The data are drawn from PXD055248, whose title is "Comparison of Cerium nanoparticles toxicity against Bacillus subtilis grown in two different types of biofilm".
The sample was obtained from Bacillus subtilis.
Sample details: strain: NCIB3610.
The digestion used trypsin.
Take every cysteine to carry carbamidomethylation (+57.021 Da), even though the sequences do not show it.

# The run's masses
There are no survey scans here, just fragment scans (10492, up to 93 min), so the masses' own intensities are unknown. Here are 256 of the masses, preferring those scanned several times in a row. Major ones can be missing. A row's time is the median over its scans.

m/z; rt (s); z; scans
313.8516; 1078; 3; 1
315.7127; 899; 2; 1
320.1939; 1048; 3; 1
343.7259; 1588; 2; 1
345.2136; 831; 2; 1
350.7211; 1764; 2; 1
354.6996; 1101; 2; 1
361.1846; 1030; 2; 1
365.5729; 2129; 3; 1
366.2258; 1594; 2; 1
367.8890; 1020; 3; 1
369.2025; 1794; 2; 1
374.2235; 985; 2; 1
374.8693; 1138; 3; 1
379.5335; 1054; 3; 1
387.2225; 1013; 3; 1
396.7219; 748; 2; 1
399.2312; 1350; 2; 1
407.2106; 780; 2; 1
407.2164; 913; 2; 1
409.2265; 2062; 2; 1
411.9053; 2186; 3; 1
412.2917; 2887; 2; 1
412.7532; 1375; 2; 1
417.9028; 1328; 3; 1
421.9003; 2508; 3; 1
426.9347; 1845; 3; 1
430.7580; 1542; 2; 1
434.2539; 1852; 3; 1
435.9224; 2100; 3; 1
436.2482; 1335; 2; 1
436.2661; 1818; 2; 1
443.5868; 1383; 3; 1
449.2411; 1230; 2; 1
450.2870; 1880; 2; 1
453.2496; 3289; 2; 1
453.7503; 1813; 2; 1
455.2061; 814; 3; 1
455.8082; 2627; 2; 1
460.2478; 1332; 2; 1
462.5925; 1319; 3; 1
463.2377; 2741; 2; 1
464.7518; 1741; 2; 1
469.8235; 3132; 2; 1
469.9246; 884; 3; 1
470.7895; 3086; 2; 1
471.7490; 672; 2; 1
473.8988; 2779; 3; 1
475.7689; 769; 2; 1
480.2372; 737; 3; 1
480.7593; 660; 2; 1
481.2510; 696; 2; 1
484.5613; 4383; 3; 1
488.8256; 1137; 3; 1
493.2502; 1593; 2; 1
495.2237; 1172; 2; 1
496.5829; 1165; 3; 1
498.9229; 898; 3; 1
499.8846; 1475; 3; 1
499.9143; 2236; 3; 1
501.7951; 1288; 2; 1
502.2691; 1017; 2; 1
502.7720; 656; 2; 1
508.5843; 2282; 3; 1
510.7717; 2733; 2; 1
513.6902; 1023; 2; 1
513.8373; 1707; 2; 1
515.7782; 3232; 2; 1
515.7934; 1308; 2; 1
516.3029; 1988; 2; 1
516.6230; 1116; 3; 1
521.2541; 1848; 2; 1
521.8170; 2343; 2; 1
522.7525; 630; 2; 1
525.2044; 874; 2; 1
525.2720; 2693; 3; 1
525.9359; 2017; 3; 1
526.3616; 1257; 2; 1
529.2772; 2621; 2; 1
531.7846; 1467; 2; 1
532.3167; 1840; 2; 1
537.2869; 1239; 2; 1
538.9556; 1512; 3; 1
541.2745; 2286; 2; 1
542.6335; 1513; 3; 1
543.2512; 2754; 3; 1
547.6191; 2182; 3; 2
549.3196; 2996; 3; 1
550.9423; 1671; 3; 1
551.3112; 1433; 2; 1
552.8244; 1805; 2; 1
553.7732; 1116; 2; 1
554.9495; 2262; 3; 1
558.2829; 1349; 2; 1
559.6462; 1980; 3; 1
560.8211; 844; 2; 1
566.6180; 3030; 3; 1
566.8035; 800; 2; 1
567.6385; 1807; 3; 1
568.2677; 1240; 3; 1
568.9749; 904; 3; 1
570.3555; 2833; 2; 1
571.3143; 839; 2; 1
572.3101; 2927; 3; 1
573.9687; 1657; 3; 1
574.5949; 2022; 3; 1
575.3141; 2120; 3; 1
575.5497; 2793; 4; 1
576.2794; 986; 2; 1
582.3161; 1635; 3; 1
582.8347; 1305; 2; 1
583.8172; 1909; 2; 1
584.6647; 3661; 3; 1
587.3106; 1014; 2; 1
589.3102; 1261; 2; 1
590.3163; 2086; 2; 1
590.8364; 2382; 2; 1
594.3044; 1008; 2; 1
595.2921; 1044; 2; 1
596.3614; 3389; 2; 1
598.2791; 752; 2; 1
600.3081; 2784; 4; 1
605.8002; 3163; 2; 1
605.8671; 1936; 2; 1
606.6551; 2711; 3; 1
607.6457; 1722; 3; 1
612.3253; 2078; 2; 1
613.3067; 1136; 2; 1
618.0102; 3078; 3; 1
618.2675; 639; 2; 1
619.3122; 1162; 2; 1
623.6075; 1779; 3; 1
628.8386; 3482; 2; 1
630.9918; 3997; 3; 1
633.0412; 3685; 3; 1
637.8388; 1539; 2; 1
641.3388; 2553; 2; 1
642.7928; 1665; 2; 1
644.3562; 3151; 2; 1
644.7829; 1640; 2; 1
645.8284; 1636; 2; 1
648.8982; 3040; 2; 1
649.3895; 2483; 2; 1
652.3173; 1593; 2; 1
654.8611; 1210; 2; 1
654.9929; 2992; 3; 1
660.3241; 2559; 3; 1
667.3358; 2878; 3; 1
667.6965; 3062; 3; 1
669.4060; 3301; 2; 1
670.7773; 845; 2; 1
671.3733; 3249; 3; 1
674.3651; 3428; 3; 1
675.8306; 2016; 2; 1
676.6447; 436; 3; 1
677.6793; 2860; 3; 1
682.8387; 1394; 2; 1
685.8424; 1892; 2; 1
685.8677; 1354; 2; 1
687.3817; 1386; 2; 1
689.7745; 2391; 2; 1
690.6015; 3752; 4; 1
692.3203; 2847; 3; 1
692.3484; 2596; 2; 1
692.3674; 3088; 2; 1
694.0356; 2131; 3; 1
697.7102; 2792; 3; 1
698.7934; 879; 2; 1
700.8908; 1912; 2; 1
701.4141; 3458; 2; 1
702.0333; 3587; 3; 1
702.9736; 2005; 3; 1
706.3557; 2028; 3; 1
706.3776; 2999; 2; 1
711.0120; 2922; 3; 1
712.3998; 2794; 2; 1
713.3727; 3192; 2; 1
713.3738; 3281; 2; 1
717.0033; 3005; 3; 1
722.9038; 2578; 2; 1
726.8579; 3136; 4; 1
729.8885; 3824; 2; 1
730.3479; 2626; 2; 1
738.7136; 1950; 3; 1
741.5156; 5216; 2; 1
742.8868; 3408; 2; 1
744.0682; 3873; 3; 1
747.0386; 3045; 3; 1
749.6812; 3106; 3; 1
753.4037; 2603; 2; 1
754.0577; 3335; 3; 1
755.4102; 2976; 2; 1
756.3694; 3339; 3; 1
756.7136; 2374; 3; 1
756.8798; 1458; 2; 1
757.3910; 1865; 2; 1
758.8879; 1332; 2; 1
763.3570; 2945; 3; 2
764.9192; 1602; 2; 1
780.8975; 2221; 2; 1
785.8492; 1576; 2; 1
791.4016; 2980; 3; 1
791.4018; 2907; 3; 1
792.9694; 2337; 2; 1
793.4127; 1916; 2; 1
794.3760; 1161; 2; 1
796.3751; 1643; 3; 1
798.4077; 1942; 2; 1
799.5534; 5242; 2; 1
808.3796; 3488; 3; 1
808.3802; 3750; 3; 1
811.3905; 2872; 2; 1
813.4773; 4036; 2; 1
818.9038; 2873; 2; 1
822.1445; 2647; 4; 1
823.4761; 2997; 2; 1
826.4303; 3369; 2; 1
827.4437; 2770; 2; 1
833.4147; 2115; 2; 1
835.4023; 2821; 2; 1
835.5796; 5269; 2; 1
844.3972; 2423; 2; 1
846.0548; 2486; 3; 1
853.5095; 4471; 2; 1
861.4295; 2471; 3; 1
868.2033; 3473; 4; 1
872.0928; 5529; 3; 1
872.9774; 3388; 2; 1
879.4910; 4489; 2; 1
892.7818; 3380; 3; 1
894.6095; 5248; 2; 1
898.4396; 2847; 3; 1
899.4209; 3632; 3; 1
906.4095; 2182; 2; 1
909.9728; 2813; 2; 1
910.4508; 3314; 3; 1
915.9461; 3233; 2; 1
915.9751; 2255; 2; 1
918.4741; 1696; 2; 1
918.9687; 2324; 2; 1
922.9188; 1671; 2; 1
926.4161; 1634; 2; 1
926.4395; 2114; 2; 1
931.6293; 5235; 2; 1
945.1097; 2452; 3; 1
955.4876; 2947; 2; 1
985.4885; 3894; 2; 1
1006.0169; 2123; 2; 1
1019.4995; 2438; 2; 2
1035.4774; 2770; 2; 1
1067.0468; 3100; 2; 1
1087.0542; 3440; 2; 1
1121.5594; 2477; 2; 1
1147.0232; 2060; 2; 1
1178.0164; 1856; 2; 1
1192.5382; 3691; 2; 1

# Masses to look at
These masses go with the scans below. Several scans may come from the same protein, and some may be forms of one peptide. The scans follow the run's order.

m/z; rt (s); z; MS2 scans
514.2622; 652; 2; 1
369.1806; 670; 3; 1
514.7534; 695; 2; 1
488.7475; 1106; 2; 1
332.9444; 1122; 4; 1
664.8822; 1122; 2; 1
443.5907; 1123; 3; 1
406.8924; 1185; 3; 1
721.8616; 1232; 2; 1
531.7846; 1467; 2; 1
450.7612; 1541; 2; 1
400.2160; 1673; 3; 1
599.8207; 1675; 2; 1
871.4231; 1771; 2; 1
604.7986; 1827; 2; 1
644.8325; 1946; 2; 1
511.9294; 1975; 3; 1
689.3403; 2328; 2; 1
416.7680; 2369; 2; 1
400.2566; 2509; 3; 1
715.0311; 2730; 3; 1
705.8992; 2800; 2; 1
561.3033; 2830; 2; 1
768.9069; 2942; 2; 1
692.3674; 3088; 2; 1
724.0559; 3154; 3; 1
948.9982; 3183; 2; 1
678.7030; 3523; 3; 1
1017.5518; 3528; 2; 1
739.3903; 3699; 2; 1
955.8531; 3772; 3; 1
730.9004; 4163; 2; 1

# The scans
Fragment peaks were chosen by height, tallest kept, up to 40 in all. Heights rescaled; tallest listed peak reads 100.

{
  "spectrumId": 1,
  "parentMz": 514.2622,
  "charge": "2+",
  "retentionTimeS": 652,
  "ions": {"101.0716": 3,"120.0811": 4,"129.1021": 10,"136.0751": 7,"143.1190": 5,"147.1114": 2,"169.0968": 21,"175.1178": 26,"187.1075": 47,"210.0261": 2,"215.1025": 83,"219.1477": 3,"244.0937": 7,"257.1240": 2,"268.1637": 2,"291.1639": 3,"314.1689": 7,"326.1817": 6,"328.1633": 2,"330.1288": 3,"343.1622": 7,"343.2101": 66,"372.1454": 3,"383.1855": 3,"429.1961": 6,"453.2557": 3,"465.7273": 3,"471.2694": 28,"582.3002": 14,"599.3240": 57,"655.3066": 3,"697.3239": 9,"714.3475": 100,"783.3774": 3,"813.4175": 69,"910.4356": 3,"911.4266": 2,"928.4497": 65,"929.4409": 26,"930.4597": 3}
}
Proposed peptide: VDVDQQPAR - 99%
Source protein: Pyruvate carboxylase (pyc, Q9KWU4)
Interpreted peaks: {"714.3475": "y6+", "215.1025": "b2+", "813.4175": "y7+", "343.2101": "y3+", "928.4497": "y8+", "599.3240": "y5+", "187.1075": "a2+", "471.2694": "y4+", "175.1178": "y1+", "169.0968": "internal-PA", "582.3002": "y5-NH3+", "697.3239": "y6-NH3+", "244.0937": "internal-DQ", "343.1622": "internal-VDQ", "314.1689": "b3+", "326.1817": "y3-NH3+", "429.1961": "b4+", "330.1288": "internal-DVD", "910.4356": "y8-H2O+", "101.0716": "imm(Q)", "453.2557": "y4-H2O+", "911.4266": "y8-NH3+", "257.1240": "internal-QQ"}

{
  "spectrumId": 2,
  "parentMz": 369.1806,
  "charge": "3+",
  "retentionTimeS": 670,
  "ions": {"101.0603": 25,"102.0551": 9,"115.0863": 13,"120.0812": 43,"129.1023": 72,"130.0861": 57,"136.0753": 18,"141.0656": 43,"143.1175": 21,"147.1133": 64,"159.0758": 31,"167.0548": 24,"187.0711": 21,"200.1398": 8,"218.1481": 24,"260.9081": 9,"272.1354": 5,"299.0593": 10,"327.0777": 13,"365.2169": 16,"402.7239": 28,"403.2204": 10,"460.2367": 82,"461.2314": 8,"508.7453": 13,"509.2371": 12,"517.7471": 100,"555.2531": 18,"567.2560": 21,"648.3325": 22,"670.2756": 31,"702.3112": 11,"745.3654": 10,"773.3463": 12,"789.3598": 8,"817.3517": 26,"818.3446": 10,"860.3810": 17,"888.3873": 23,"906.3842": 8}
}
Proposed peptide: ADDRPGEFAK - 99%
Source protein: Putative cysteine protease YraA (yraA, O06006)
Interpreted peaks: {"517.7471": "y9++", "460.2367": "y8++", "129.1023": "y1-H2O+", "147.1133": "y1+", "130.0861": "y1-NH3+", "120.0812": "imm(F)", "159.0758": "a2+", "402.7239": "y7++", "218.1481": "y2+", "888.3873": "b8+", "648.3325": "y6+", "187.0711": "b2+", "555.2531": "b5+", "365.2169": "y3+", "508.7453": "y9-H2O++", "509.2371": "y9-NH3++", "102.0551": "imm(E)", "200.1398": "y2-H2O+", "272.1354": "internal-DR"}

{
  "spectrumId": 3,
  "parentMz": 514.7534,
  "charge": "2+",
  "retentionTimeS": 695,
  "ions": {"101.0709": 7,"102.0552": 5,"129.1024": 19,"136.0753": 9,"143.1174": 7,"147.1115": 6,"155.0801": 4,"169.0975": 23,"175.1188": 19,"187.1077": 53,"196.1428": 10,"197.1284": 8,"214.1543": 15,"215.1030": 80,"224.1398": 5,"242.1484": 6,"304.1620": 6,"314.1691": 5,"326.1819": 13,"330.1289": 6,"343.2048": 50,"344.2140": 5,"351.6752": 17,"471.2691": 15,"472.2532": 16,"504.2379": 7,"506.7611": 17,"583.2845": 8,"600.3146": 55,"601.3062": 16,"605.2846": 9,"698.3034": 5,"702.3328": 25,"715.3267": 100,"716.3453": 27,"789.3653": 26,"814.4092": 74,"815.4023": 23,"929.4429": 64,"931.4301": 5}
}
Against scan 1, this peptide measures about 0.98 Da heavier. Recurring here: scan 1's b2+, b3+, y1+ and y3+. Moved by the same mass: that scan's y4+ to 472.2532, y5+ to 600.3146, y6+ to 715.3267, y7+ to 814.4092, y8+ to 929.4429.
Proposed peptide: VDVDQQ[Deamidated]PAR - 85% or VDVDQ[Deamidated]QPAR - 15%
These differ only in where the modification sits.
Source protein: Pyruvate carboxylase (pyc, Q9KWU4)
Interpreted peaks (top candidate): {"715.3267": "y6+", "215.1030": "b2+", "814.4092": "y7+", "929.4429": "y8+", "600.3146": "y5+", "187.1077": "a2+", "343.2048": "y3+", "169.0975": "internal-PA", "175.1188": "y1+", "472.2532": "y4+", "326.1819": "y3-NH3+", "583.2845": "y5-NH3+", "101.0709": "imm(Q)", "330.1289": "internal-DVD", "698.3034": "y6-NH3+", "314.1691": "b3+"}

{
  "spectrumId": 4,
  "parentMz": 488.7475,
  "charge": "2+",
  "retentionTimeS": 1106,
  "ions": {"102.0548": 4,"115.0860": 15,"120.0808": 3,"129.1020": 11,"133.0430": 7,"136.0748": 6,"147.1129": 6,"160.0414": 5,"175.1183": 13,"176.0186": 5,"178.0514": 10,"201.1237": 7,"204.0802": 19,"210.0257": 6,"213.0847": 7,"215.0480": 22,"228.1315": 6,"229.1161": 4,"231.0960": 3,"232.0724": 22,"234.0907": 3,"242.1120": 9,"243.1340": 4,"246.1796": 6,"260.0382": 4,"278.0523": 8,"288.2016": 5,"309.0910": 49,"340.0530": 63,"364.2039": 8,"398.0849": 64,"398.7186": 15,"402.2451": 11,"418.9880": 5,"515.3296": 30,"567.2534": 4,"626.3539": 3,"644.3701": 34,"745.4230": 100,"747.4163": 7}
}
Proposed peptide: ACTELNIR - 99%
Source protein: Pyruvate carboxylase (pyc, Q9KWU4)
Interpreted peaks: {"745.4230": "y6+", "644.3701": "y5+", "515.3296": "y4+", "232.0724": "b2+", "204.0802": "a2+", "175.1183": "y1+", "402.2451": "y3+", "364.2039": "y6-H2O++", "133.0430": "imm(C(cam))", "288.2016": "y2+", "102.0548": "imm(E)", "626.3539": "y5-H2O+"}

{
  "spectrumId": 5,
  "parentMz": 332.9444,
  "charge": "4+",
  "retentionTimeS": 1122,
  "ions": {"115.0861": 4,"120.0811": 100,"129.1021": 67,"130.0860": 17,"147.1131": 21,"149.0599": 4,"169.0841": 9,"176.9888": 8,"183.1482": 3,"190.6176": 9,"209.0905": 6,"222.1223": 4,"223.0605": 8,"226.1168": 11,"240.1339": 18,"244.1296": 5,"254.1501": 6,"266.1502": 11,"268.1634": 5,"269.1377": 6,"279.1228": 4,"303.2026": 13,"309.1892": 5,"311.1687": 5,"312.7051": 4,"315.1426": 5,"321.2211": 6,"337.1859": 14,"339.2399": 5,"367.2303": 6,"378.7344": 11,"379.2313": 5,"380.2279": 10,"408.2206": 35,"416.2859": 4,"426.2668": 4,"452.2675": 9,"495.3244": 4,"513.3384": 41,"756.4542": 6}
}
Proposed peptide: EKPAFDKPLGVK - 99%
Source protein: Pyruvate carboxylase (pyc, Q9KWU4)
Interpreted peaks: {"120.0811": "imm(F)", "129.1021": "y1-H2O+", "513.3384": "y5+", "408.2206": "b4-H2O+", "147.1131": "y1+", "240.1339": "b2-H2O+", "130.0860": "y1-NH3+", "337.1859": "b3-H2O+", "303.2026": "y3+", "378.7344": "y7++", "452.2675": "y8++", "756.4542": "y7+", "321.2211": "y6++", "268.1634": "internal-PLG", "244.1296": "internal-DK", "339.2399": "internal-KPL", "416.2859": "y4+", "312.7051": "y6-NH3++"}

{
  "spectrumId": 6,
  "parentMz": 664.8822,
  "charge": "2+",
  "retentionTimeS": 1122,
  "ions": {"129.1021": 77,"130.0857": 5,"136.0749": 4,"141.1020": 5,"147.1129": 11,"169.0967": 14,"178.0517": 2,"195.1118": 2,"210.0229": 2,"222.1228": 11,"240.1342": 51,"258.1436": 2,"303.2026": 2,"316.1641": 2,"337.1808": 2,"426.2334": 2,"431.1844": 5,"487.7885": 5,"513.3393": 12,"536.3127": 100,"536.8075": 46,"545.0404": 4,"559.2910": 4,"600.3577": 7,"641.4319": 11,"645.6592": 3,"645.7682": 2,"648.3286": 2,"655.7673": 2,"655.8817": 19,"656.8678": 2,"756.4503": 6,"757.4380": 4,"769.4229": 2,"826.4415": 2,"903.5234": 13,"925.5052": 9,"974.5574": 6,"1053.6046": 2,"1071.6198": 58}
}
The same neutral mass as scan 5, in a different charge state and at about the same time. The peaks in common include that scan's y1+, y3+, y5+ and y7+.
Proposed peptide: EKPAFDKPLGVK - 99%
Source protein: Pyruvate carboxylase (pyc, Q9KWU4)
Interpreted peaks: {"536.3127": "y10++", "129.1021": "y1-H2O+", "1071.6198": "y10+", "240.1342": "b2-H2O+", "655.8817": "precursor-H2O++", "169.0967": "internal-PA", "903.5234": "y8+", "513.3393": "y5+", "641.4319": "y6+", "147.1129": "y1+", "600.3577": "y11++", "756.4503": "y7+", "974.5574": "y9+", "141.1020": "internal-PA-CO", "487.7885": "y9++", "130.0857": "y1-NH3+", "426.2334": "b4+", "303.2026": "y3+", "258.1436": "b2+", "337.1808": "b3-H2O+", "316.1641": "internal-PAF", "1053.6046": "y10-H2O+"}

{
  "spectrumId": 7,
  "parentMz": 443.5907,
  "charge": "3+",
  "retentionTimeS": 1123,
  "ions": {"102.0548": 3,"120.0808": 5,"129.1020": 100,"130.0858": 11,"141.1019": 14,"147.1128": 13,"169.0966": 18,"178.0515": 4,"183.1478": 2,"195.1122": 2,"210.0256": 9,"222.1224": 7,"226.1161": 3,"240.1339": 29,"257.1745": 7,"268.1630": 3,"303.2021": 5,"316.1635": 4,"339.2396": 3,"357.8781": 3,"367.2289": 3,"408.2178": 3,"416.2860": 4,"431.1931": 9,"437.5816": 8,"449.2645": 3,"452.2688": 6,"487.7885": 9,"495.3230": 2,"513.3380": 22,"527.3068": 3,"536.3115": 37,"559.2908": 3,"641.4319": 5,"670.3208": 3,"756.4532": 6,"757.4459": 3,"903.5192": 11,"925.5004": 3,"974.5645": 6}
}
The same neutral mass as scan 6, in a different charge state and at about the same time. Recurring here: scan 6's y3+, y5+, y6+, y7+, y8+, y9+, y9++ and y10++.
Proposed peptide: EKPAFDKPLGVK - 99%
Source protein: Pyruvate carboxylase (pyc, Q9KWU4)
Interpreted peaks: {"129.1020": "y1-H2O+", "536.3115": "y10++", "240.1339": "b2-H2O+", "513.3380": "y5+", "169.0966": "b3-H2O++", "147.1128": "y1+", "903.5192": "y8+", "130.0858": "y1-NH3+", "487.7885": "y9++", "431.1931": "internal-PAFD", "437.5816": "precursor-H2O+++", "257.1745": "y5++", "974.5645": "y9+", "756.4532": "y7+", "452.2688": "y8++", "641.4319": "y6+", "120.0808": "imm(F)", "303.2021": "y3+", "316.1635": "internal-PAF", "416.2860": "y4+", "339.2396": "internal-KPL", "408.2178": "b4-H2O+", "670.3208": "b6-H2O+", "357.8781": "y10+++", "102.0548": "a1+", "268.1630": "internal-PLG", "527.3068": "y10-H2O++"}

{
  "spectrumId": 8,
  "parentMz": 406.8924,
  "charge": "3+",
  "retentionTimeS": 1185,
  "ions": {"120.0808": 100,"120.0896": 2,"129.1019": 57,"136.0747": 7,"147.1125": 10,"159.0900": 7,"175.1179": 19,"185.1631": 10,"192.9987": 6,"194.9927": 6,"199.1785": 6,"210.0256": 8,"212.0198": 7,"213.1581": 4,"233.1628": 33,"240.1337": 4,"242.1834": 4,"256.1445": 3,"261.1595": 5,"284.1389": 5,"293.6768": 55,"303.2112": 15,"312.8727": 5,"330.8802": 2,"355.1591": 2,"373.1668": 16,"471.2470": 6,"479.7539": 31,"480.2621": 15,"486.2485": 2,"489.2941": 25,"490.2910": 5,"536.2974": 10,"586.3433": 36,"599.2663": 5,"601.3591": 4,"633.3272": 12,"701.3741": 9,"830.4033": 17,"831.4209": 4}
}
Proposed peptide: FLKEDPWKR - 99%
Source protein: Pyruvate carboxylase (pyc, Q9KWU4)
Interpreted peaks: {"120.0808": "imm(F)", "293.6768": "y4++", "586.3433": "y4+", "233.1628": "a2+", "479.7539": "y7++", "489.2941": "y3+", "175.1179": "y1+", "830.4033": "y6+", "373.1668": "internal-KED", "303.2112": "y2+", "633.3272": "b5+", "536.2974": "y8++", "701.3741": "y5+", "159.0900": "imm(W)", "471.2470": "y7-NH3++", "261.1595": "b2+", "284.1389": "internal-PW", "242.1834": "internal-LK", "256.1445": "internal-PW-CO", "355.1591": "internal-KED-H2O"}

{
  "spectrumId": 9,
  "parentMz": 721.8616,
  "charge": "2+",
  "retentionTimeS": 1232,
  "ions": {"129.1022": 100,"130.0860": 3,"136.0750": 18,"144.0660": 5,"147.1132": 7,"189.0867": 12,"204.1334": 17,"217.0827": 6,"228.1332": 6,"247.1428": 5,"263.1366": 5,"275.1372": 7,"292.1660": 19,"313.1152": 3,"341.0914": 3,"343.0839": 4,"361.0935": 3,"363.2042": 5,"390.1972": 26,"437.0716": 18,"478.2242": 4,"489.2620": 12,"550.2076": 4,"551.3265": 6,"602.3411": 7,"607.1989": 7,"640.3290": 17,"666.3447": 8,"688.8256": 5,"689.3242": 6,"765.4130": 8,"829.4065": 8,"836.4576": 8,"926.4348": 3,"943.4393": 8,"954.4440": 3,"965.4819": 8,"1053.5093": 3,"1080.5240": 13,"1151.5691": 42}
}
Proposed peptide: YKADEAYLVGEGK - 99%
Source protein: Pyruvate carboxylase (pyc, Q9KWU4)
Interpreted peaks: {"129.1022": "y1-H2O+", "1151.5691": "y11+", "390.1972": "y4+", "292.1660": "b2+", "136.0750": "imm(Y)", "640.3290": "y12++", "204.1334": "y2+", "1080.5240": "y10+", "489.2620": "y5+", "765.4130": "y7+", "836.4576": "y8+", "965.4819": "y9+", "602.3411": "y6+", "147.1132": "y1+", "275.1372": "b2-NH3+", "363.2042": "b3+", "478.2242": "b4+", "1053.5093": "b9+", "954.4440": "b8+", "130.0860": "y1-NH3+"}

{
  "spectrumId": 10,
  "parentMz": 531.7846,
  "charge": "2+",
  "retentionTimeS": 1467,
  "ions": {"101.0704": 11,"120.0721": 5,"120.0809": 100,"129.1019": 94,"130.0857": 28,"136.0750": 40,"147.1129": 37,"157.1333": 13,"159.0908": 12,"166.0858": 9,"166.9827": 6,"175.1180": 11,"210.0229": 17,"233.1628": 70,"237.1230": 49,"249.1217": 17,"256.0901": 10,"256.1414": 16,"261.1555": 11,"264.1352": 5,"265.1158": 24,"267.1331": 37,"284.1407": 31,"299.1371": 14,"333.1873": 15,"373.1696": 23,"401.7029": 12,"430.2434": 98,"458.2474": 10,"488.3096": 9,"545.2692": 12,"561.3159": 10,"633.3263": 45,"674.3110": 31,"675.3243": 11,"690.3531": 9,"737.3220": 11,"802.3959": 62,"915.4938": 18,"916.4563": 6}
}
Against scan 8, this peptide measures about 156.10 Da lighter. Recurring here: scan 8's b2+ and b5+. Moved by the same mass: scan 8's y2+ to 147.1129 (y1+ here), y3+ to 333.1873 (y2+ here), y4+ to 430.2434 (y3+ here), y5+ to 545.2692 (y4+ here), y6+ to 674.3110 (y5+ here).
Proposed peptide: FLKEDPWK - 99%
Source protein: Pyruvate carboxylase (pyc, Q9KWU4)
Interpreted peaks: {"120.0809": "imm(F)", "430.2434": "y3+", "129.1019": "y1-H2O+", "233.1628": "a2+", "802.3959": "y6+", "633.3263": "b5+", "147.1129": "y1+", "674.3110": "y5+", "130.0857": "y1-NH3+", "373.1696": "internal-KED", "915.4938": "y7+", "333.1873": "y2+", "401.7029": "y6++", "545.2692": "y4+", "159.0908": "imm(W)", "261.1555": "b2+", "458.2474": "y7++", "916.4563": "b7+", "264.1352": "y4-H2O++"}

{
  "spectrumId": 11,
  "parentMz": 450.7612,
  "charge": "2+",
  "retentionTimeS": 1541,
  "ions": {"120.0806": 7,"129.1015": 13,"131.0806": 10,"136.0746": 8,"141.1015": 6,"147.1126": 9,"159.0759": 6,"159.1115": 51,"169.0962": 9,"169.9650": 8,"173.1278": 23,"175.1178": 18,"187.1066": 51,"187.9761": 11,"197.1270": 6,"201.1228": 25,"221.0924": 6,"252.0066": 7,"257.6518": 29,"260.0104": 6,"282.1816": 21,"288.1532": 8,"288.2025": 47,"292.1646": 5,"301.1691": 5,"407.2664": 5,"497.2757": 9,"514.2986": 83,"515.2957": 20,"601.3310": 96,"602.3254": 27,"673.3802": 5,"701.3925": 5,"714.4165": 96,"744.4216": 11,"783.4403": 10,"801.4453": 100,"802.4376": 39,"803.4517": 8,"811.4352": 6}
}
Proposed peptide: VSLSPELR - 99%
Source protein: Pyruvate carboxylase (pyc, Q9KWU4)
Interpreted peaks: {"801.4453": "y7+", "714.4165": "y6+", "601.3310": "y5+", "514.2986": "y4+", "159.1115": "a2+", "187.1066": "b2+", "288.2025": "y2+", "257.6518": "y4++", "201.1228": "internal-SL", "173.1278": "internal-SL-CO", "282.1816": "b3-H2O+", "175.1178": "y1+", "783.4403": "y7-H2O+", "169.0962": "b2-H2O+", "497.2757": "y4-NH3+", "288.1532": "internal-SLS", "292.1646": "y5-H2O++", "301.1691": "y5++"}

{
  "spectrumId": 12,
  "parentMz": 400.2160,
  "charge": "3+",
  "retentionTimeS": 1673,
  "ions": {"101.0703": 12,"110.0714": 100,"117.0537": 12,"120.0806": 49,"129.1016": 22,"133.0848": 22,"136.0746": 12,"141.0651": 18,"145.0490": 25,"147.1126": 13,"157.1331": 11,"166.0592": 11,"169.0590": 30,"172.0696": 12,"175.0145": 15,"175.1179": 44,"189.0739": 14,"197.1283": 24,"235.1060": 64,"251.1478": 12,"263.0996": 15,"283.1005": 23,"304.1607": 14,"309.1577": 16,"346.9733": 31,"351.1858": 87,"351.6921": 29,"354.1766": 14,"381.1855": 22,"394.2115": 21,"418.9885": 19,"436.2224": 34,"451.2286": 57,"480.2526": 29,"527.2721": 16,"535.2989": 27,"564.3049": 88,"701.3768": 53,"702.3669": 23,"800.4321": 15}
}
Proposed peptide: QGNVVHLFER - 99%
Source protein: Pyruvate carboxylase (pyc, Q9KWU4)
Interpreted peaks: {"110.0714": "imm(H)", "564.3049": "y4+", "351.1858": "y5++", "451.2286": "y3+", "701.3768": "y5+", "120.0806": "imm(F)", "175.1179": "y1+", "169.0590": "b2-NH3+", "480.2526": "b5-H2O+", "283.1005": "b3-NH3+", "381.1855": "b4-H2O+", "394.2115": "precursor-H2O+++", "527.2721": "y9-NH3++", "309.1577": "b6-H2O++", "800.4321": "y6+", "304.1607": "y2+", "251.1478": "internal-HL", "172.0696": "internal-GN", "101.0703": "a1+"}

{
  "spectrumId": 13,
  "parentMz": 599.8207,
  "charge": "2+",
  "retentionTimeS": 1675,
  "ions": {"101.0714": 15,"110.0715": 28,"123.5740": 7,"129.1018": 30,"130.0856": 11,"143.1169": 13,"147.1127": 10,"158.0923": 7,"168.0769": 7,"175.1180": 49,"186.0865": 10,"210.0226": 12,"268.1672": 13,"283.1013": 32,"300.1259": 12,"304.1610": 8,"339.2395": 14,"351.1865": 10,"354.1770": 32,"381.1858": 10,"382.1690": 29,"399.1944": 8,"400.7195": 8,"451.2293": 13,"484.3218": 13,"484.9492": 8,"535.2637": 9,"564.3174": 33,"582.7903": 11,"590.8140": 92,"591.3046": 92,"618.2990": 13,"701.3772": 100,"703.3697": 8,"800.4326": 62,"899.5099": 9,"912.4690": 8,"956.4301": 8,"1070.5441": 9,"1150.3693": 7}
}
Same neutral mass as scan 12, in a different charge state and at about the same time. Recurring here: that scan's y1+, y2+, y3+, y4+, y5+, y5++ and y6+.
Proposed peptide: QGNVVHLFER - 99%
Source protein: Pyruvate carboxylase (pyc, Q9KWU4)
Interpreted peaks: {"701.3772": "y5+", "590.8140": "precursor-H2O++", "591.3046": "precursor-NH3++", "800.4326": "y6+", "175.1180": "y1+", "564.3174": "y4+", "283.1013": "b3-NH3+", "382.1690": "b4-NH3+", "110.0715": "imm(H)", "101.0714": "a1+", "451.2293": "y3+", "618.2990": "b6-NH3+", "300.1259": "b3+", "381.1858": "b4-H2O+", "351.1865": "y5++", "186.0865": "b2+", "899.5099": "y7+", "304.1610": "y2+", "399.1944": "b4+", "400.7195": "y6++", "158.0923": "a2+", "168.0769": "b2-H2O+"}

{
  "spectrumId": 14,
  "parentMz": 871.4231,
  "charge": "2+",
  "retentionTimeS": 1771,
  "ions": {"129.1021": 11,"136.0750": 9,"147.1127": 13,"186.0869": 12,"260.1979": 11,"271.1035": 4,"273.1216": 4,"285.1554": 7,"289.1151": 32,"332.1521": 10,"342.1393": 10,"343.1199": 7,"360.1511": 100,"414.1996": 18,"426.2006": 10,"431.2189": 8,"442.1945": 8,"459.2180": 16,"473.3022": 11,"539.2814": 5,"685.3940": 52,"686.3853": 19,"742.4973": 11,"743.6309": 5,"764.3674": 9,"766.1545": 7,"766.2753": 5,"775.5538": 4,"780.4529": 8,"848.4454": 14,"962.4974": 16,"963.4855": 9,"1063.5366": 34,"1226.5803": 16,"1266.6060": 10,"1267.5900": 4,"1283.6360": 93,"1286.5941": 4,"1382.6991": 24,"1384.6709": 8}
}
Proposed peptide: SSNAVGYTNYPDNVIK - 99%
Source protein: Pyruvate carboxylase (pyc, Q9KWU4)
Interpreted peaks: {"360.1511": "b4+", "1283.6360": "y11+", "685.3940": "y6+", "1063.5366": "y9+", "289.1151": "b3+", "1382.6991": "y12+", "459.2180": "b5+", "962.4974": "y8+", "848.4454": "y7+", "147.1127": "y1+", "186.0869": "internal-NA", "260.1979": "y2+", "473.3022": "y4+", "129.1021": "y1-H2O+", "1266.6060": "y11-NH3+", "342.1393": "b4-H2O+", "426.2006": "internal-PDNV", "136.0750": "imm(Y)", "442.1945": "b5-NH3+", "343.1199": "b4-NH3+", "285.1554": "internal-NAV", "539.2814": "internal-PDNVI", "271.1035": "b3-H2O+", "273.1216": "internal-SNA"}

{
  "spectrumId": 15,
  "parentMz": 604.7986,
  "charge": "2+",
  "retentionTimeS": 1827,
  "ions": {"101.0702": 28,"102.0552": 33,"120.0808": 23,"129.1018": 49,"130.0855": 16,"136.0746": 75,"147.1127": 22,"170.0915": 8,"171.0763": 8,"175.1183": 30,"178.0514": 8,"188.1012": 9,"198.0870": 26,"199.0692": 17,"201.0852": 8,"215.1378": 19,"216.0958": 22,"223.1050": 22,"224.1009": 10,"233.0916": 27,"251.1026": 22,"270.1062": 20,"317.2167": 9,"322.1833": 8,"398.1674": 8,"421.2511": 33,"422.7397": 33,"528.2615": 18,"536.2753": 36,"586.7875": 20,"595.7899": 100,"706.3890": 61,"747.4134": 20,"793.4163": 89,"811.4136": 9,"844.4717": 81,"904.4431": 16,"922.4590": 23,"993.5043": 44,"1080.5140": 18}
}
Proposed peptide: QSAQ[Deamidated]SGIDVFR - 99%
Source protein: Pyruvate carboxylase (pyc, Q9KWU4)
Interpreted peaks: {"595.7899": "precursor-H2O++", "793.4163": "y7+", "706.3890": "y6+", "993.5043": "y9+", "536.2753": "y4+", "421.2511": "y3+", "175.1183": "y1+", "101.0702": "a1+", "198.0870": "b2-H2O+", "120.0808": "imm(F)", "922.4590": "y8+", "216.0958": "b2+", "270.1062": "b3-NH3+", "1080.5140": "y10+", "199.0692": "b2-NH3+", "904.4431": "y8-H2O+", "188.1012": "a2+", "201.0852": "internal-AQ[Deamidated]", "322.1833": "y2+", "398.1674": "b4-H2O+"}

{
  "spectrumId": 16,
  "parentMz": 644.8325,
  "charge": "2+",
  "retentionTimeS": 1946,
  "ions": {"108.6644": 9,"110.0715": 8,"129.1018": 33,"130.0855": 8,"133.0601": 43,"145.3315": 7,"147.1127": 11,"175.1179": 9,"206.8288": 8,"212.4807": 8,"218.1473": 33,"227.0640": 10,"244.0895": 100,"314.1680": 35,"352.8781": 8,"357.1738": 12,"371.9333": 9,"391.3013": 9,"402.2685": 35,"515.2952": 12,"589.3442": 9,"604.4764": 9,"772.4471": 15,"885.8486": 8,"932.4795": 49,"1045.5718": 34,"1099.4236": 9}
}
Proposed peptide: DQICEAAVALAK - 99%
Source protein: Pyruvate carboxylase (pyc, Q9KWU4)
Interpreted peaks: {"244.0895": "b2+", "932.4795": "y9+", "402.2685": "y4+", "1045.5718": "y10+", "218.1473": "y2+", "129.1018": "y1-H2O+", "772.4471": "y8+", "357.1738": "b3+", "147.1127": "y1+", "227.0640": "b2-NH3+", "130.0855": "y1-NH3+"}

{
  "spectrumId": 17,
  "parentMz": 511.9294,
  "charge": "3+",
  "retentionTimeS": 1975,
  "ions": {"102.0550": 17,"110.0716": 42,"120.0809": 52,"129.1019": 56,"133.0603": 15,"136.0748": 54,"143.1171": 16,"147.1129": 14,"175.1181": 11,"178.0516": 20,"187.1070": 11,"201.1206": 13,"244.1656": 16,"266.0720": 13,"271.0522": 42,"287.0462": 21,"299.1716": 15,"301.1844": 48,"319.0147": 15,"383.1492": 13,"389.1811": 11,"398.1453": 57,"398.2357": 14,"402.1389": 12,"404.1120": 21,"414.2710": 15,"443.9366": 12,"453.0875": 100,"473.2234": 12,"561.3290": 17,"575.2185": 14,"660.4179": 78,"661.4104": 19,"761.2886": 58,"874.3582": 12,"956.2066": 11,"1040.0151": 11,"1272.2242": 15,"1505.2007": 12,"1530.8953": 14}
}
Proposed peptide: RCEEEGIVFIGPK - 99%
Source protein: Pyruvate carboxylase (pyc, Q9KWU4)
Interpreted peaks: {"660.4179": "y6+", "761.2886": "b6+", "129.1019": "y1-H2O+", "120.0809": "imm(F)", "301.1844": "y3+", "102.0550": "imm(E)", "561.3290": "y5+", "244.1656": "y2+", "414.2710": "y4+", "147.1129": "y1+", "575.2185": "b4+", "874.3582": "b7+"}

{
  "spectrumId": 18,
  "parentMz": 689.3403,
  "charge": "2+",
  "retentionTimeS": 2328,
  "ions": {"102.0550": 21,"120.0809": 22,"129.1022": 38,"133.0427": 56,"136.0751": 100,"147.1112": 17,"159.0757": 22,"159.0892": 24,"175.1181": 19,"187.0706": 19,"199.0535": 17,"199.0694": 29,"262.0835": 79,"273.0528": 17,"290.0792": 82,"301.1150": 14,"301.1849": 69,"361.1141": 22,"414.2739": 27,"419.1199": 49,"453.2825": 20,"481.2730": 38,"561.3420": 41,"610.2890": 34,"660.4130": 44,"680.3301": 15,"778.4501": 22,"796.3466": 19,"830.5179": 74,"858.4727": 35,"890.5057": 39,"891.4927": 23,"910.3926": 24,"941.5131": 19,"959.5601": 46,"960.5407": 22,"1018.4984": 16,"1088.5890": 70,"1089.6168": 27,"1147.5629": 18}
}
Compared with scan 17, the neutral mass is about 156.10 Da lighter. Recurring here: scan 17's y1+, y3+, y4+, y5+ and y6+. Moved by the same mass: scan 17's b4+ to 419.1199 (b3+ here).
Proposed peptide: CEEEGIVFIGPK - 99%
Source protein: Pyruvate carboxylase (pyc, Q9KWU4)
Interpreted peaks: {"290.0792": "b2+", "262.0835": "a2+", "830.5179": "y8+", "1088.5890": "y10+", "301.1849": "y3+", "133.0427": "a1+", "419.1199": "b3+", "959.5601": "y9+", "660.4130": "y6+", "561.3420": "y5+", "129.1022": "y1-H2O+", "414.2739": "y4+", "159.0757": "internal-EG-CO", "120.0809": "imm(F)", "102.0550": "imm(E)", "187.0706": "internal-EG", "147.1112": "y1+", "680.3301": "precursor-H2O++"}

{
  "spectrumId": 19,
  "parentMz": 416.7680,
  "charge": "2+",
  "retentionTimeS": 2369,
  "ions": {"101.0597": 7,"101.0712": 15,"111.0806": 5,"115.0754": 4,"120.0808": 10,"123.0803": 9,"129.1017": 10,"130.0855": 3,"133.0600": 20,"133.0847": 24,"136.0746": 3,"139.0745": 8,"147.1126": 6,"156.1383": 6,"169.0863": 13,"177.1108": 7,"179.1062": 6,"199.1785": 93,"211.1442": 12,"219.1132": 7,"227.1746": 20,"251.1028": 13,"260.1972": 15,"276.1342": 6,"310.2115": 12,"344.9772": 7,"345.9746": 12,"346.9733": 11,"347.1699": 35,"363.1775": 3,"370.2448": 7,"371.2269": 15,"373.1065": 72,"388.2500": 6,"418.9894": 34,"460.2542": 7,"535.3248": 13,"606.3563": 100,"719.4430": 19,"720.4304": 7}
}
Proposed peptide: LIAFQLK - 99%
Source protein: Uncharacterized protein SkfG (skfG, O31429)
Interpreted peaks: {"606.3563": "y5+", "199.1785": "a2+", "347.1699": "internal-AFQ", "227.1746": "b2+", "719.4430": "y6+", "371.2269": "y3-NH3+", "101.0712": "imm(Q)", "260.1972": "y2+", "535.3248": "y4+", "129.1017": "y1-H2O+", "120.0808": "imm(F)", "219.1132": "internal-AF", "460.2542": "internal-IAFQ", "370.2448": "y3-H2O+", "388.2500": "y3+", "276.1342": "internal-FQ", "147.1126": "y1+", "130.0855": "y1-NH3+"}

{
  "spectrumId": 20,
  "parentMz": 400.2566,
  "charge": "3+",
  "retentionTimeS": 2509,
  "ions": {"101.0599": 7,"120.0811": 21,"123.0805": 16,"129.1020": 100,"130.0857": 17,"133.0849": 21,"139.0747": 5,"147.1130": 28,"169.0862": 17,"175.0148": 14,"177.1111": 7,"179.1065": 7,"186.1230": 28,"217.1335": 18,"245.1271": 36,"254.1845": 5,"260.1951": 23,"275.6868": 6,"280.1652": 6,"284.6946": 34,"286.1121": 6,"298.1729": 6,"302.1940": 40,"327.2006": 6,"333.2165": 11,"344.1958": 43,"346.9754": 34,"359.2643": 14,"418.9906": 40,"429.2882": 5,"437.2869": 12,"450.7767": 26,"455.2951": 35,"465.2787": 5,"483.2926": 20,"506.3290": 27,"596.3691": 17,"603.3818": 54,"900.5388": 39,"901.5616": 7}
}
Proposed peptide: IGKPSLPFVIK - 99%
Source protein: Uncharacterized protein SkfG (skfG, O31429)
Interpreted peaks: {"129.1020": "y1-H2O+", "603.3818": "y5+", "344.1958": "internal-PFV", "302.1940": "y5++", "900.5388": "y8+", "455.2951": "a5+", "147.1130": "y1+", "506.3290": "y4+", "450.7767": "y8++", "260.1951": "y2+", "120.0811": "imm(F)", "483.2926": "b5+", "596.3691": "b6+", "130.0857": "y1-NH3+", "359.2643": "y3+", "280.1652": "internal-PSL-H2O", "298.1729": "internal-PSL", "465.2787": "b5-H2O+"}

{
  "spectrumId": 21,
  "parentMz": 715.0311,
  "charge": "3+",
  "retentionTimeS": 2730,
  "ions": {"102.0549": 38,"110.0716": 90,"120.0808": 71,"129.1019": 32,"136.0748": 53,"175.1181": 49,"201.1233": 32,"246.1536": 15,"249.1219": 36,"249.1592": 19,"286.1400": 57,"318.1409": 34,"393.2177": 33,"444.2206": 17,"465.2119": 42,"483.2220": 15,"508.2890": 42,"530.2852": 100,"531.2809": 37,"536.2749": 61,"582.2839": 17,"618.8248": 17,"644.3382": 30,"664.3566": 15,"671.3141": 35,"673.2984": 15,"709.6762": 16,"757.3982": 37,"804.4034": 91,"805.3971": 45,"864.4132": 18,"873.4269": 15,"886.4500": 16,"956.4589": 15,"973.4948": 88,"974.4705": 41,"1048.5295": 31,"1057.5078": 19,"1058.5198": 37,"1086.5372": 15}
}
Proposed peptide: VDAIHPGYGFLSENIHFAR - 99%
Source protein: Pyruvate carboxylase (pyc, Q9KWU4)
Interpreted peaks: {"530.2852": "y4+", "804.4034": "y14++", "110.0716": "imm(H)", "973.4948": "y8+", "120.0808": "imm(F)", "536.2749": "b5+", "286.1400": "b3+", "136.0748": "imm(Y)", "175.1181": "y1+", "508.2890": "a5+", "102.0549": "imm(E)", "757.3982": "y6+", "318.1409": "internal-PGY", "393.2177": "y3+", "201.1233": "internal-LS", "1057.5078": "b10+", "864.4132": "y15-NH3++", "886.4500": "y7+", "956.4589": "y8-NH3+", "246.1536": "y2+"}

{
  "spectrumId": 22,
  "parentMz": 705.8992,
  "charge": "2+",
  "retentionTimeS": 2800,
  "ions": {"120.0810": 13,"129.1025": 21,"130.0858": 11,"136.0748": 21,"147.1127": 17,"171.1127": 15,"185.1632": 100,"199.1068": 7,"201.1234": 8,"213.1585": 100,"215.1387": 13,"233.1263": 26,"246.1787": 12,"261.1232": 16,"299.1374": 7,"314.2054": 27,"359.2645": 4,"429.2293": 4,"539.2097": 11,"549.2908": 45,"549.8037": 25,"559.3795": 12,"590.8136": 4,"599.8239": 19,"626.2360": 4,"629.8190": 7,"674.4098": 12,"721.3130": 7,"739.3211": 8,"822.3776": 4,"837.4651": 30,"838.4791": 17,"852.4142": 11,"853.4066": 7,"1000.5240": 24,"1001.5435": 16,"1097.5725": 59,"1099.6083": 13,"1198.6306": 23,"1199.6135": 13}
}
Proposed peptide: VITPYYDSLLVK - 99%
Source protein: Pyruvate carboxylase (pyc, Q9KWU4)
Interpreted peaks: {"213.1585": "b2+", "185.1632": "a2+", "1097.5725": "y9+", "549.2908": "y9++", "837.4651": "y7+", "314.2054": "b3+", "233.1263": "internal-PY-CO", "1000.5240": "y8+", "1198.6306": "y10+", "136.0748": "imm(Y)", "129.1025": "y1-H2O+", "599.8239": "y10++", "147.1127": "y1+", "261.1232": "internal-PY", "171.1127": "internal-TP-CO", "215.1387": "internal-IT", "246.1787": "y2+", "559.3795": "y5+", "674.4098": "y6+", "539.2097": "internal-PYYD", "130.0858": "y1-NH3+", "852.4142": "b7+", "201.1234": "internal-SL", "739.3211": "internal-PYYDSL", "199.1068": "internal-TP", "359.2645": "y3+", "590.8136": "y10-H2O++", "429.2293": "internal-DSLL"}

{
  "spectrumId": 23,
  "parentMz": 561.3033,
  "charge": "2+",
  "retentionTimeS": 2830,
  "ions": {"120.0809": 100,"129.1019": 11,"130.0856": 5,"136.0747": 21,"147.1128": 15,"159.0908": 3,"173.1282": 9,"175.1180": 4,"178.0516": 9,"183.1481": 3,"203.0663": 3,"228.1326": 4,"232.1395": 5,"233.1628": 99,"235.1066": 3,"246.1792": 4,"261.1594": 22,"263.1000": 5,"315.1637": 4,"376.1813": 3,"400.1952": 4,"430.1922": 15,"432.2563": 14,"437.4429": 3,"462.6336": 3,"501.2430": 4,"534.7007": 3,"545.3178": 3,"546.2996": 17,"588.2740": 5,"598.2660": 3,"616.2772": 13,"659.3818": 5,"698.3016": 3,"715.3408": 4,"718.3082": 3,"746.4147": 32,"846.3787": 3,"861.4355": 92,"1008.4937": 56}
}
Proposed peptide: IFDSLNWVK - 99%
Source protein: Pyruvate carboxylase (pyc, Q9KWU4)
Interpreted peaks: {"120.0809": "imm(F)", "233.1628": "a2+", "861.4355": "y7+", "746.4147": "y6+", "261.1594": "b2+", "546.2996": "y4+", "147.1128": "y1+", "430.1922": "internal-DSLN", "432.2563": "y3+", "129.1019": "y1-H2O+", "263.1000": "internal-FD", "130.0856": "y1-NH3+", "659.3818": "y5+", "400.1952": "internal-NWV", "228.1326": "internal-LN", "246.1792": "y2+", "315.1637": "internal-SLN", "501.2430": "internal-SLNW", "376.1813": "b3+", "203.0663": "internal-DS", "159.0908": "imm(W)", "235.1066": "internal-FD-CO"}

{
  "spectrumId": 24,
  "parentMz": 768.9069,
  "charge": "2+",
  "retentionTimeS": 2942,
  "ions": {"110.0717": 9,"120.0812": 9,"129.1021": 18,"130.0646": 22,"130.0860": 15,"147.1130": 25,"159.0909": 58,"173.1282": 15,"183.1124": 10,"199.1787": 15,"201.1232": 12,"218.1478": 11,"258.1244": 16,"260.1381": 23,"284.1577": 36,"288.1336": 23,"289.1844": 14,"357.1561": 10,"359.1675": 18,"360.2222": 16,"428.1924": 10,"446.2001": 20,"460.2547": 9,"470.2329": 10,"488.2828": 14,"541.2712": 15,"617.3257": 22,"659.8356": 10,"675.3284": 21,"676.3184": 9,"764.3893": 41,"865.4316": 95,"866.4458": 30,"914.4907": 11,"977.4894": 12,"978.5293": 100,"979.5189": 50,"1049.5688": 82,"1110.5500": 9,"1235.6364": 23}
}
Proposed peptide: LSTWALTFEQAAAK - 99%
Source protein: Pyruvate carboxylase (pyc, Q9KWU4)
Interpreted peaks: {"978.5293": "y9+", "865.4316": "y8+", "1049.5688": "y10+", "159.0909": "imm(W)", "764.3893": "y7+", "284.1577": "b3-H2O+", "147.1130": "y1+", "288.1336": "internal-TW", "1235.6364": "y11+", "260.1381": "internal-TW-CO", "617.3257": "y6+", "446.2001": "internal-STWA", "359.1675": "internal-TWA", "129.1021": "y1-H2O+", "258.1244": "internal-WA", "360.2222": "y4+", "173.1282": "a2+", "541.2712": "b5-H2O+", "130.0860": "y1-NH3+", "289.1844": "y3+", "488.2828": "y5+", "201.1232": "b2+", "218.1478": "y2+", "659.8356": "y12-H2O++", "183.1124": "b2-H2O+", "470.2329": "b4-H2O+", "120.0812": "imm(F)"}

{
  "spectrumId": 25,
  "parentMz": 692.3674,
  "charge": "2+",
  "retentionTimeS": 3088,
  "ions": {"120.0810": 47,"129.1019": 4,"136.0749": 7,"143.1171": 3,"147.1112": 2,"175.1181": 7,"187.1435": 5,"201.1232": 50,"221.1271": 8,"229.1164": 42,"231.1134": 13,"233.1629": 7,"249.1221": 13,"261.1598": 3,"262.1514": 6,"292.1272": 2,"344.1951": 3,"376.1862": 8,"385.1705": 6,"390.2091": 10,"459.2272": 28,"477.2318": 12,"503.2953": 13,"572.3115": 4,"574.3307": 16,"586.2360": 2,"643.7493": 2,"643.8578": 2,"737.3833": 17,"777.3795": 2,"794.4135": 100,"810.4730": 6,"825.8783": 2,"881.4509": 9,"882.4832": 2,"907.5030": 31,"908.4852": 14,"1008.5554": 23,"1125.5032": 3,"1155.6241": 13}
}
Proposed peptide: DIFTIGYAIQSR - 99%
Source protein: Pyruvate carboxylase (pyc, Q9KWU4)
Interpreted peaks: {"794.4135": "y7+", "201.1232": "a2+", "120.0810": "imm(F)", "229.1164": "b2+", "907.5030": "y8+", "459.2272": "b4-H2O+", "1008.5554": "y9+", "737.3833": "y6+", "574.3307": "y5+", "249.1221": "internal-FT", "1155.6241": "y10+", "231.1134": "internal-FT-H2O", "503.2953": "y4+", "477.2318": "b4+", "390.2091": "y3+", "881.4509": "b8+", "376.1862": "b3+", "221.1271": "internal-FT-CO", "233.1629": "internal-IF-CO", "136.0749": "imm(Y)", "175.1181": "y1+", "262.1514": "y2+", "572.3115": "b5-H2O+", "261.1598": "internal-IF", "777.3795": "y7-NH3+", "292.1272": "internal-GYA"}

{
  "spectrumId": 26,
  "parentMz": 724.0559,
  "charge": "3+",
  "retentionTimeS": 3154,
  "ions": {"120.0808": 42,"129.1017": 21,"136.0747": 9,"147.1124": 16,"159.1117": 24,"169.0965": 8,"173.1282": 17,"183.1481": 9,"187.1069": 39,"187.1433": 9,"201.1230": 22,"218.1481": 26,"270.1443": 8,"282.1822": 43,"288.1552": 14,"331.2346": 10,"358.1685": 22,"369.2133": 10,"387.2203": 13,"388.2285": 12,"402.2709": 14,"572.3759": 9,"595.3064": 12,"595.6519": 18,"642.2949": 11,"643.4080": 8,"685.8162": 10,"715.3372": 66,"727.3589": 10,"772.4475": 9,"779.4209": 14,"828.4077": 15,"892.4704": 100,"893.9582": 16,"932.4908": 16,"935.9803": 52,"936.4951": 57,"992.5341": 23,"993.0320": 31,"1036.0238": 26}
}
Compared with scan 16, this peptide measures about 881.50 Da heavier. The peaks in common include scan 16's y1+, y2+, y4+, y8+ and y9+.
Proposed peptide: VSLSPELRDQICEAAVALAK - 99%
Source protein: Pyruvate carboxylase (pyc, Q9KWU4)
Interpreted peaks: {"892.4704": "y16++", "935.9803": "y17++", "282.1822": "b3-H2O+", "187.1069": "b2+", "993.0320": "y18++ isotope", "218.1481": "y2+", "159.1117": "a2+", "992.5341": "y18++", "201.1230": "y2-NH3+", "129.1017": "y1-H2O+", "147.1124": "y1+", "932.4908": "y9+", "288.1552": "internal-SLS", "779.4209": "y14++", "402.2709": "y4+", "387.2203": "b4+", "595.3064": "b6-H2O+", "331.2346": "y3+", "369.2133": "b4-H2O+", "772.4475": "y8+", "572.3759": "y6+", "169.0965": "b2-H2O+", "270.1443": "internal-SLS-H2O", "643.4080": "y7+"}

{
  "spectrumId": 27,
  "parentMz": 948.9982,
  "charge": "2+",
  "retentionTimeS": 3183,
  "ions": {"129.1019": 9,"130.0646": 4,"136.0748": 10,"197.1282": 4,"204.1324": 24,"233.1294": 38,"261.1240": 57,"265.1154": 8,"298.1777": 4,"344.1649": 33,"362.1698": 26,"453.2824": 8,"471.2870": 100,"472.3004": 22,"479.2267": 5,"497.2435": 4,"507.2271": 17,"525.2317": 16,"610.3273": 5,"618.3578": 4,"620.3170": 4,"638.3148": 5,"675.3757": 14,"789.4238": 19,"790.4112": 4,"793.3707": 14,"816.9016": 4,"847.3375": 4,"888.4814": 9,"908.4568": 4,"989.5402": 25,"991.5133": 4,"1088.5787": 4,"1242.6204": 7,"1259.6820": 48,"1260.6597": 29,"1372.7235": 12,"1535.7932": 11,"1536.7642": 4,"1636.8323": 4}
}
Proposed peptide: M[Oxidation]LTYIGNVTVNGFPGIGK - 99%
Source protein: Pyruvate carboxylase (pyc, Q9KWU4)
Interpreted peaks: {"471.2870": "y5+", "261.1240": "b2+", "1259.6820": "y13+", "233.1294": "a2+", "344.1649": "b3-H2O+", "362.1698": "b3+", "989.5402": "y10+", "204.1324": "y2+", "789.4238": "y8+", "507.2271": "b4-H2O+", "525.2317": "b4+", "675.3757": "y7+", "1372.7235": "y14+", "1535.7932": "y15+", "136.0748": "imm(Y)", "129.1019": "y1-H2O+", "888.4814": "y9+", "265.1154": "internal-TY", "1242.6204": "y13-NH3+", "638.3148": "b5+", "908.4568": "b8+", "620.3170": "b5-H2O+", "197.1282": "b2-CH4SO+", "1636.8323": "y16+", "1088.5787": "y11+", "618.3578": "y6+"}

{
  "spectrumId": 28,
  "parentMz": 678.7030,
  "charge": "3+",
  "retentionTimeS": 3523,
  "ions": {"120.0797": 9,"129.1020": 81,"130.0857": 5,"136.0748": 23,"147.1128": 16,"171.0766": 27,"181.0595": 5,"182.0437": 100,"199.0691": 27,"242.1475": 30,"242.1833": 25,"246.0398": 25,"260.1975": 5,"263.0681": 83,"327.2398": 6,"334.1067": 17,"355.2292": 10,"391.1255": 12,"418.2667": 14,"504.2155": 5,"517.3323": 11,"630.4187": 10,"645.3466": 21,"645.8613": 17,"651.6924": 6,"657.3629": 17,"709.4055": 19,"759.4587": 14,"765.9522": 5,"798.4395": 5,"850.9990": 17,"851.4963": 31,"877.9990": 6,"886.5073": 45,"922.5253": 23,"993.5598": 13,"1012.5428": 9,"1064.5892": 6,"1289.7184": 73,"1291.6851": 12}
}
Proposed peptide: DM[Oxidation]AGLLKPQAAYELVSALK - 99%
Source protein: Pyruvate carboxylase (pyc, Q9KWU4)
Interpreted peaks: {"263.0681": "b2+", "129.1020": "y1-H2O+", "1289.7184": "y12+", "886.5073": "y17++", "851.4963": "y16++ isotope", "242.1475": "internal-AGL", "199.0691": "b2-CH4SO+", "136.0748": "imm(Y)", "922.5253": "y8+", "645.3466": "y12++", "709.4055": "y13++", "334.1067": "b3+", "850.9990": "y16++", "147.1128": "y1+", "418.2667": "y4+", "759.4587": "y7+", "993.5598": "y9+", "391.1255": "b4+", "517.3323": "y5+", "630.4187": "y6+", "1064.5892": "y10+", "877.9990": "y17-NH3++", "260.1975": "y2+", "504.2155": "b5+", "130.0857": "y1-NH3+", "765.9522": "y14++"}

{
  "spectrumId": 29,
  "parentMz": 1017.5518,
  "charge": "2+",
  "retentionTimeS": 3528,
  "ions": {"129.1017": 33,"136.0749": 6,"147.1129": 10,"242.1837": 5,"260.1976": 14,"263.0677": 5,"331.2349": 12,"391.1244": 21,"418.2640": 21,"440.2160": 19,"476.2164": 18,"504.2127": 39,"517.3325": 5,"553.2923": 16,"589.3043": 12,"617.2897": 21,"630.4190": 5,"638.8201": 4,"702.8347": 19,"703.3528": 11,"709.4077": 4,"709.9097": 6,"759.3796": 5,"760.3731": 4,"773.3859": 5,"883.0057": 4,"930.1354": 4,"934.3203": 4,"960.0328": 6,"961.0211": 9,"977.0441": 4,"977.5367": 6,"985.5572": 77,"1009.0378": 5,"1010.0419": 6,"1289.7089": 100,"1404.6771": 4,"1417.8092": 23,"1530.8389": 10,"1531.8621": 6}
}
The same neutral mass as scan 28, at another charge and at about the same time. Shared peaks include scan 28's b5+, y1+, y2+, y4+, y5+, y6+, y12+ and y13++.
Proposed peptide: DM[Oxidation]AGLLKPQAAYELVSALK - 99%
Source protein: Pyruvate carboxylase (pyc, Q9KWU4)
Interpreted peaks: {"1289.7089": "y12+", "504.2127": "b5+", "129.1017": "y1-H2O+", "1417.8092": "y13+", "391.1244": "b4+", "617.2897": "b6+", "418.2640": "y4+", "702.8347": "b13++", "476.2164": "a5+", "553.2923": "b6-CH4SO+", "260.1976": "y2+", "331.2349": "y3+", "147.1129": "y1+", "136.0749": "imm(Y)", "977.5367": "b10-CH4SO+", "960.0328": "y18++", "709.9097": "y13++ isotope", "630.4190": "y6+", "242.1837": "y2-H2O+", "759.3796": "b14++", "517.3325": "y5+", "263.0677": "b2+", "1009.0378": "precursor-NH3++", "709.4077": "y13++", "1404.6771": "b13+"}

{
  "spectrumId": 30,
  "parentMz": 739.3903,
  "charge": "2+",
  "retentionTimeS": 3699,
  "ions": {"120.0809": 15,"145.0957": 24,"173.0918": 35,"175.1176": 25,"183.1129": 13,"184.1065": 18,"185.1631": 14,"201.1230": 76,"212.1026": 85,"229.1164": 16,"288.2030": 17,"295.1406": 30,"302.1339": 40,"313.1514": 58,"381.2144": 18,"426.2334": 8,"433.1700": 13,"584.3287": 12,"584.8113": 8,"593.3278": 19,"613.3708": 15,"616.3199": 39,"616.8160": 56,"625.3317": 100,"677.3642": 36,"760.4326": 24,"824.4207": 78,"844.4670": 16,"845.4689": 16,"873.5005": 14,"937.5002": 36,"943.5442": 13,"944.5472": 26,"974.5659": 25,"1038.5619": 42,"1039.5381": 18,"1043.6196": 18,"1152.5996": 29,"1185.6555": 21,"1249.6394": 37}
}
Proposed peptide: EVPNTLFQ[Deamidated]M[Oxidation]LLR - 95%
Source protein: Pyruvate carboxylase (pyc, Q9KWU4)
Interpreted peaks: {"625.3317": "y10++", "212.1026": "internal-PN", "824.4207": "y6+", "201.1230": "a2+", "616.8160": "y10-NH3++", "1038.5619": "y8+", "616.3199": "y10-H2O++", "1249.6394": "y10+", "937.5002": "y7+", "677.3642": "y5+", "1152.5996": "y9+", "974.5659": "y8-CH4SO+", "175.1176": "y1+", "760.4326": "y6-CH4SO+", "1185.6555": "y10-CH4SO+", "593.3278": "y10-CH4SO++", "184.1065": "internal-PN-CO", "288.2030": "y2+", "229.1164": "b2+", "120.0809": "imm(F)", "426.2334": "internal-PNTL"}

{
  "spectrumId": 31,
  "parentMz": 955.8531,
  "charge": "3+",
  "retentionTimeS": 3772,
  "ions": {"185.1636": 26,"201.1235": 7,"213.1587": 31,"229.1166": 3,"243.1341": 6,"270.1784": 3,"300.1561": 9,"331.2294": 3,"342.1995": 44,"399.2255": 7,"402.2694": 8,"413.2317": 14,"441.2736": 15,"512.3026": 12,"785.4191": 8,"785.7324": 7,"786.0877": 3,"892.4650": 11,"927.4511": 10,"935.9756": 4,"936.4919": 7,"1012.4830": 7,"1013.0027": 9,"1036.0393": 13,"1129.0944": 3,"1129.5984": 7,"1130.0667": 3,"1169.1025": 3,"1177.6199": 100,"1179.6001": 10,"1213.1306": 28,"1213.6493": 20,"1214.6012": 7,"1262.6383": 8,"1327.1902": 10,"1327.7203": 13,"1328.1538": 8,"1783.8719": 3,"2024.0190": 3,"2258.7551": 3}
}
Against scan 26, the neutral mass is about 695.39 Da heavier. The peaks in common include that scan's y3+, y4+, y16++ and y17++.
Proposed peptide: VIEVAPSVSLSPELRDQICEAAVALAK - 90%
Source protein: Pyruvate carboxylase (pyc, Q9KWU4)
Interpreted peaks: {"1177.6199": "y22++", "342.1995": "b3+", "213.1587": "b2+", "1213.1306": "y23++", "185.1636": "a2+", "441.2736": "b4+", "1036.0393": "y19++", "512.3026": "b5+", "892.4650": "y16++", "1327.1902": "y25++", "300.1561": "internal-EVA", "402.2694": "y4+", "1129.5984": "y21++ isotope", "201.1235": "y2-NH3+", "243.1341": "internal-IE", "935.9756": "y17++", "229.1166": "internal-EV", "1169.1025": "y22-NH3++", "331.2294": "y3+", "1129.0944": "y21++"}

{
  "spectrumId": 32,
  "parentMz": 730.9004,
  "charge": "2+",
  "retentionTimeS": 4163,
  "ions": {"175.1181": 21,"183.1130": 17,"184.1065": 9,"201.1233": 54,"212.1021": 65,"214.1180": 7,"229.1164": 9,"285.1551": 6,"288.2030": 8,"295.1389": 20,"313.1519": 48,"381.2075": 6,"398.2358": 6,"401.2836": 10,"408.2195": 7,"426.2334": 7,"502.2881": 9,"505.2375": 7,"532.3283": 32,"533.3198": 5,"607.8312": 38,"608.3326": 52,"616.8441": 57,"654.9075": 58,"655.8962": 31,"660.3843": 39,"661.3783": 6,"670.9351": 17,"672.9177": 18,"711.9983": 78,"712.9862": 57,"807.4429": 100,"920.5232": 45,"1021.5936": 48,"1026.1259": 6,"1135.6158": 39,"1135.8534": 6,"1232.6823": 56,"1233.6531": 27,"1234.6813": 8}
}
Compared with scan 30, this peptide measures about 16.98 Da lighter. Recurring here: that scan's b2+, y1+ and y2+. Moved by the same mass: scan 30's y5+ to 660.3843, y6+ to 807.4429, y7+ to 920.5232, y8+ to 1021.5936, y9+ to 1135.6158.
Proposed peptide: EVPNTLFQMLLR - 99%
Source protein: Pyruvate carboxylase (pyc, Q9KWU4)
Interpreted peaks: {"807.4429": "y6+", "212.1021": "internal-PN", "616.8441": "y10++", "1232.6823": "y10+", "201.1233": "a2+", "608.3326": "y10-NH3++", "313.1519": "internal-PNT", "1021.5936": "y8+", "920.5232": "y7+", "1135.6158": "y9+", "660.3843": "y5+", "607.8312": "y10-H2O++", "532.3283": "y4+", "175.1181": "y1+", "295.1389": "internal-PNT-H2O", "401.2836": "y3+", "502.2881": "y8-H2O++", "184.1065": "internal-PN-CO", "229.1164": "b2+", "288.2030": "y2+", "426.2334": "internal-PNTL"}

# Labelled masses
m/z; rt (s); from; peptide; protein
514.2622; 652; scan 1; VDVDQQPAR; pyc
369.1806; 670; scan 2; ADDRPGEFAK; yraA
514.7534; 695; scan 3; VDVDQQ[Deamidated]PAR (site uncertain); pyc
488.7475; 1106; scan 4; ACTELNIR; pyc
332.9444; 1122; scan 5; EKPAFDKPLGVK; pyc
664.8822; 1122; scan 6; EKPAFDKPLGVK; pyc
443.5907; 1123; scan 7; EKPAFDKPLGVK; pyc
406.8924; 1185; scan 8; FLKEDPWKR; pyc
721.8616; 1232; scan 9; YKADEAYLVGEGK; pyc
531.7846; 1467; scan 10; FLKEDPWK; pyc
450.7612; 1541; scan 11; VSLSPELR; pyc
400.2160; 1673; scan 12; QGNVVHLFER; pyc
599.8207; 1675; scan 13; QGNVVHLFER; pyc
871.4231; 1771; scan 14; SSNAVGYTNYPDNVIK; pyc
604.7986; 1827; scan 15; QSAQ[Deamidated]SGIDVFR; pyc
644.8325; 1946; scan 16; DQICEAAVALAK; pyc
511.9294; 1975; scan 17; RCEEEGIVFIGPK; pyc
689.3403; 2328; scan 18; CEEEGIVFIGPK; pyc
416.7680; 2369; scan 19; LIAFQLK; skfG
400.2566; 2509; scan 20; IGKPSLPFVIK; skfG
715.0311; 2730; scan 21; VDAIHPGYGFLSENIHFAR; pyc
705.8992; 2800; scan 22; VITPYYDSLLVK; pyc
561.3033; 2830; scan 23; IFDSLNWVK; pyc
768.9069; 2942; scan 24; LSTWALTFEQAAAK; pyc
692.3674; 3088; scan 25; DIFTIGYAIQSR; pyc
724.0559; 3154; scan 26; VSLSPELRDQICEAAVALAK; pyc
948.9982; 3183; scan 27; M[Oxidation]LTYIGNVTVNGFPGIGK; pyc
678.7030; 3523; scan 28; DM[Oxidation]AGLLKPQAAYELVSALK; pyc
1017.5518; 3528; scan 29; DM[Oxidation]AGLLKPQAAYELVSALK; pyc
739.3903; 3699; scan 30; EVPNTLFQ[Deamidated]M[Oxidation]LLR; pyc
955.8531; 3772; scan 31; VIEVAPSVSLSPELRDQICEAAVALAK; pyc
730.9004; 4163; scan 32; EVPNTLFQMLLR; pyc

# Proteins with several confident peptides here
- Scans 1, 3, 4, 5, 6, 7, 8, 9, 10, 11, 12, 13, 14, 15, 16, 17, 18, 21, 22, 23, 24, 25, 26, 27, 28, 29, 30, 31 and 32: 23 peptides of Pyruvate carboxylase (pyc, Q9KWU4). These scans cover residues 24-31, 47-59, 80-111, 223-232, 243-269, 337-348, 388-413, 471-488, 490-510, 589-597, 604-631, 636-655 and 713-731 of its 1148 residues.
- Scans 19 and 20: 2 peptides of Uncharacterized protein SkfG (skfG, O31429). These scans cover residues 95-105 and 161-167 of its 171 residues.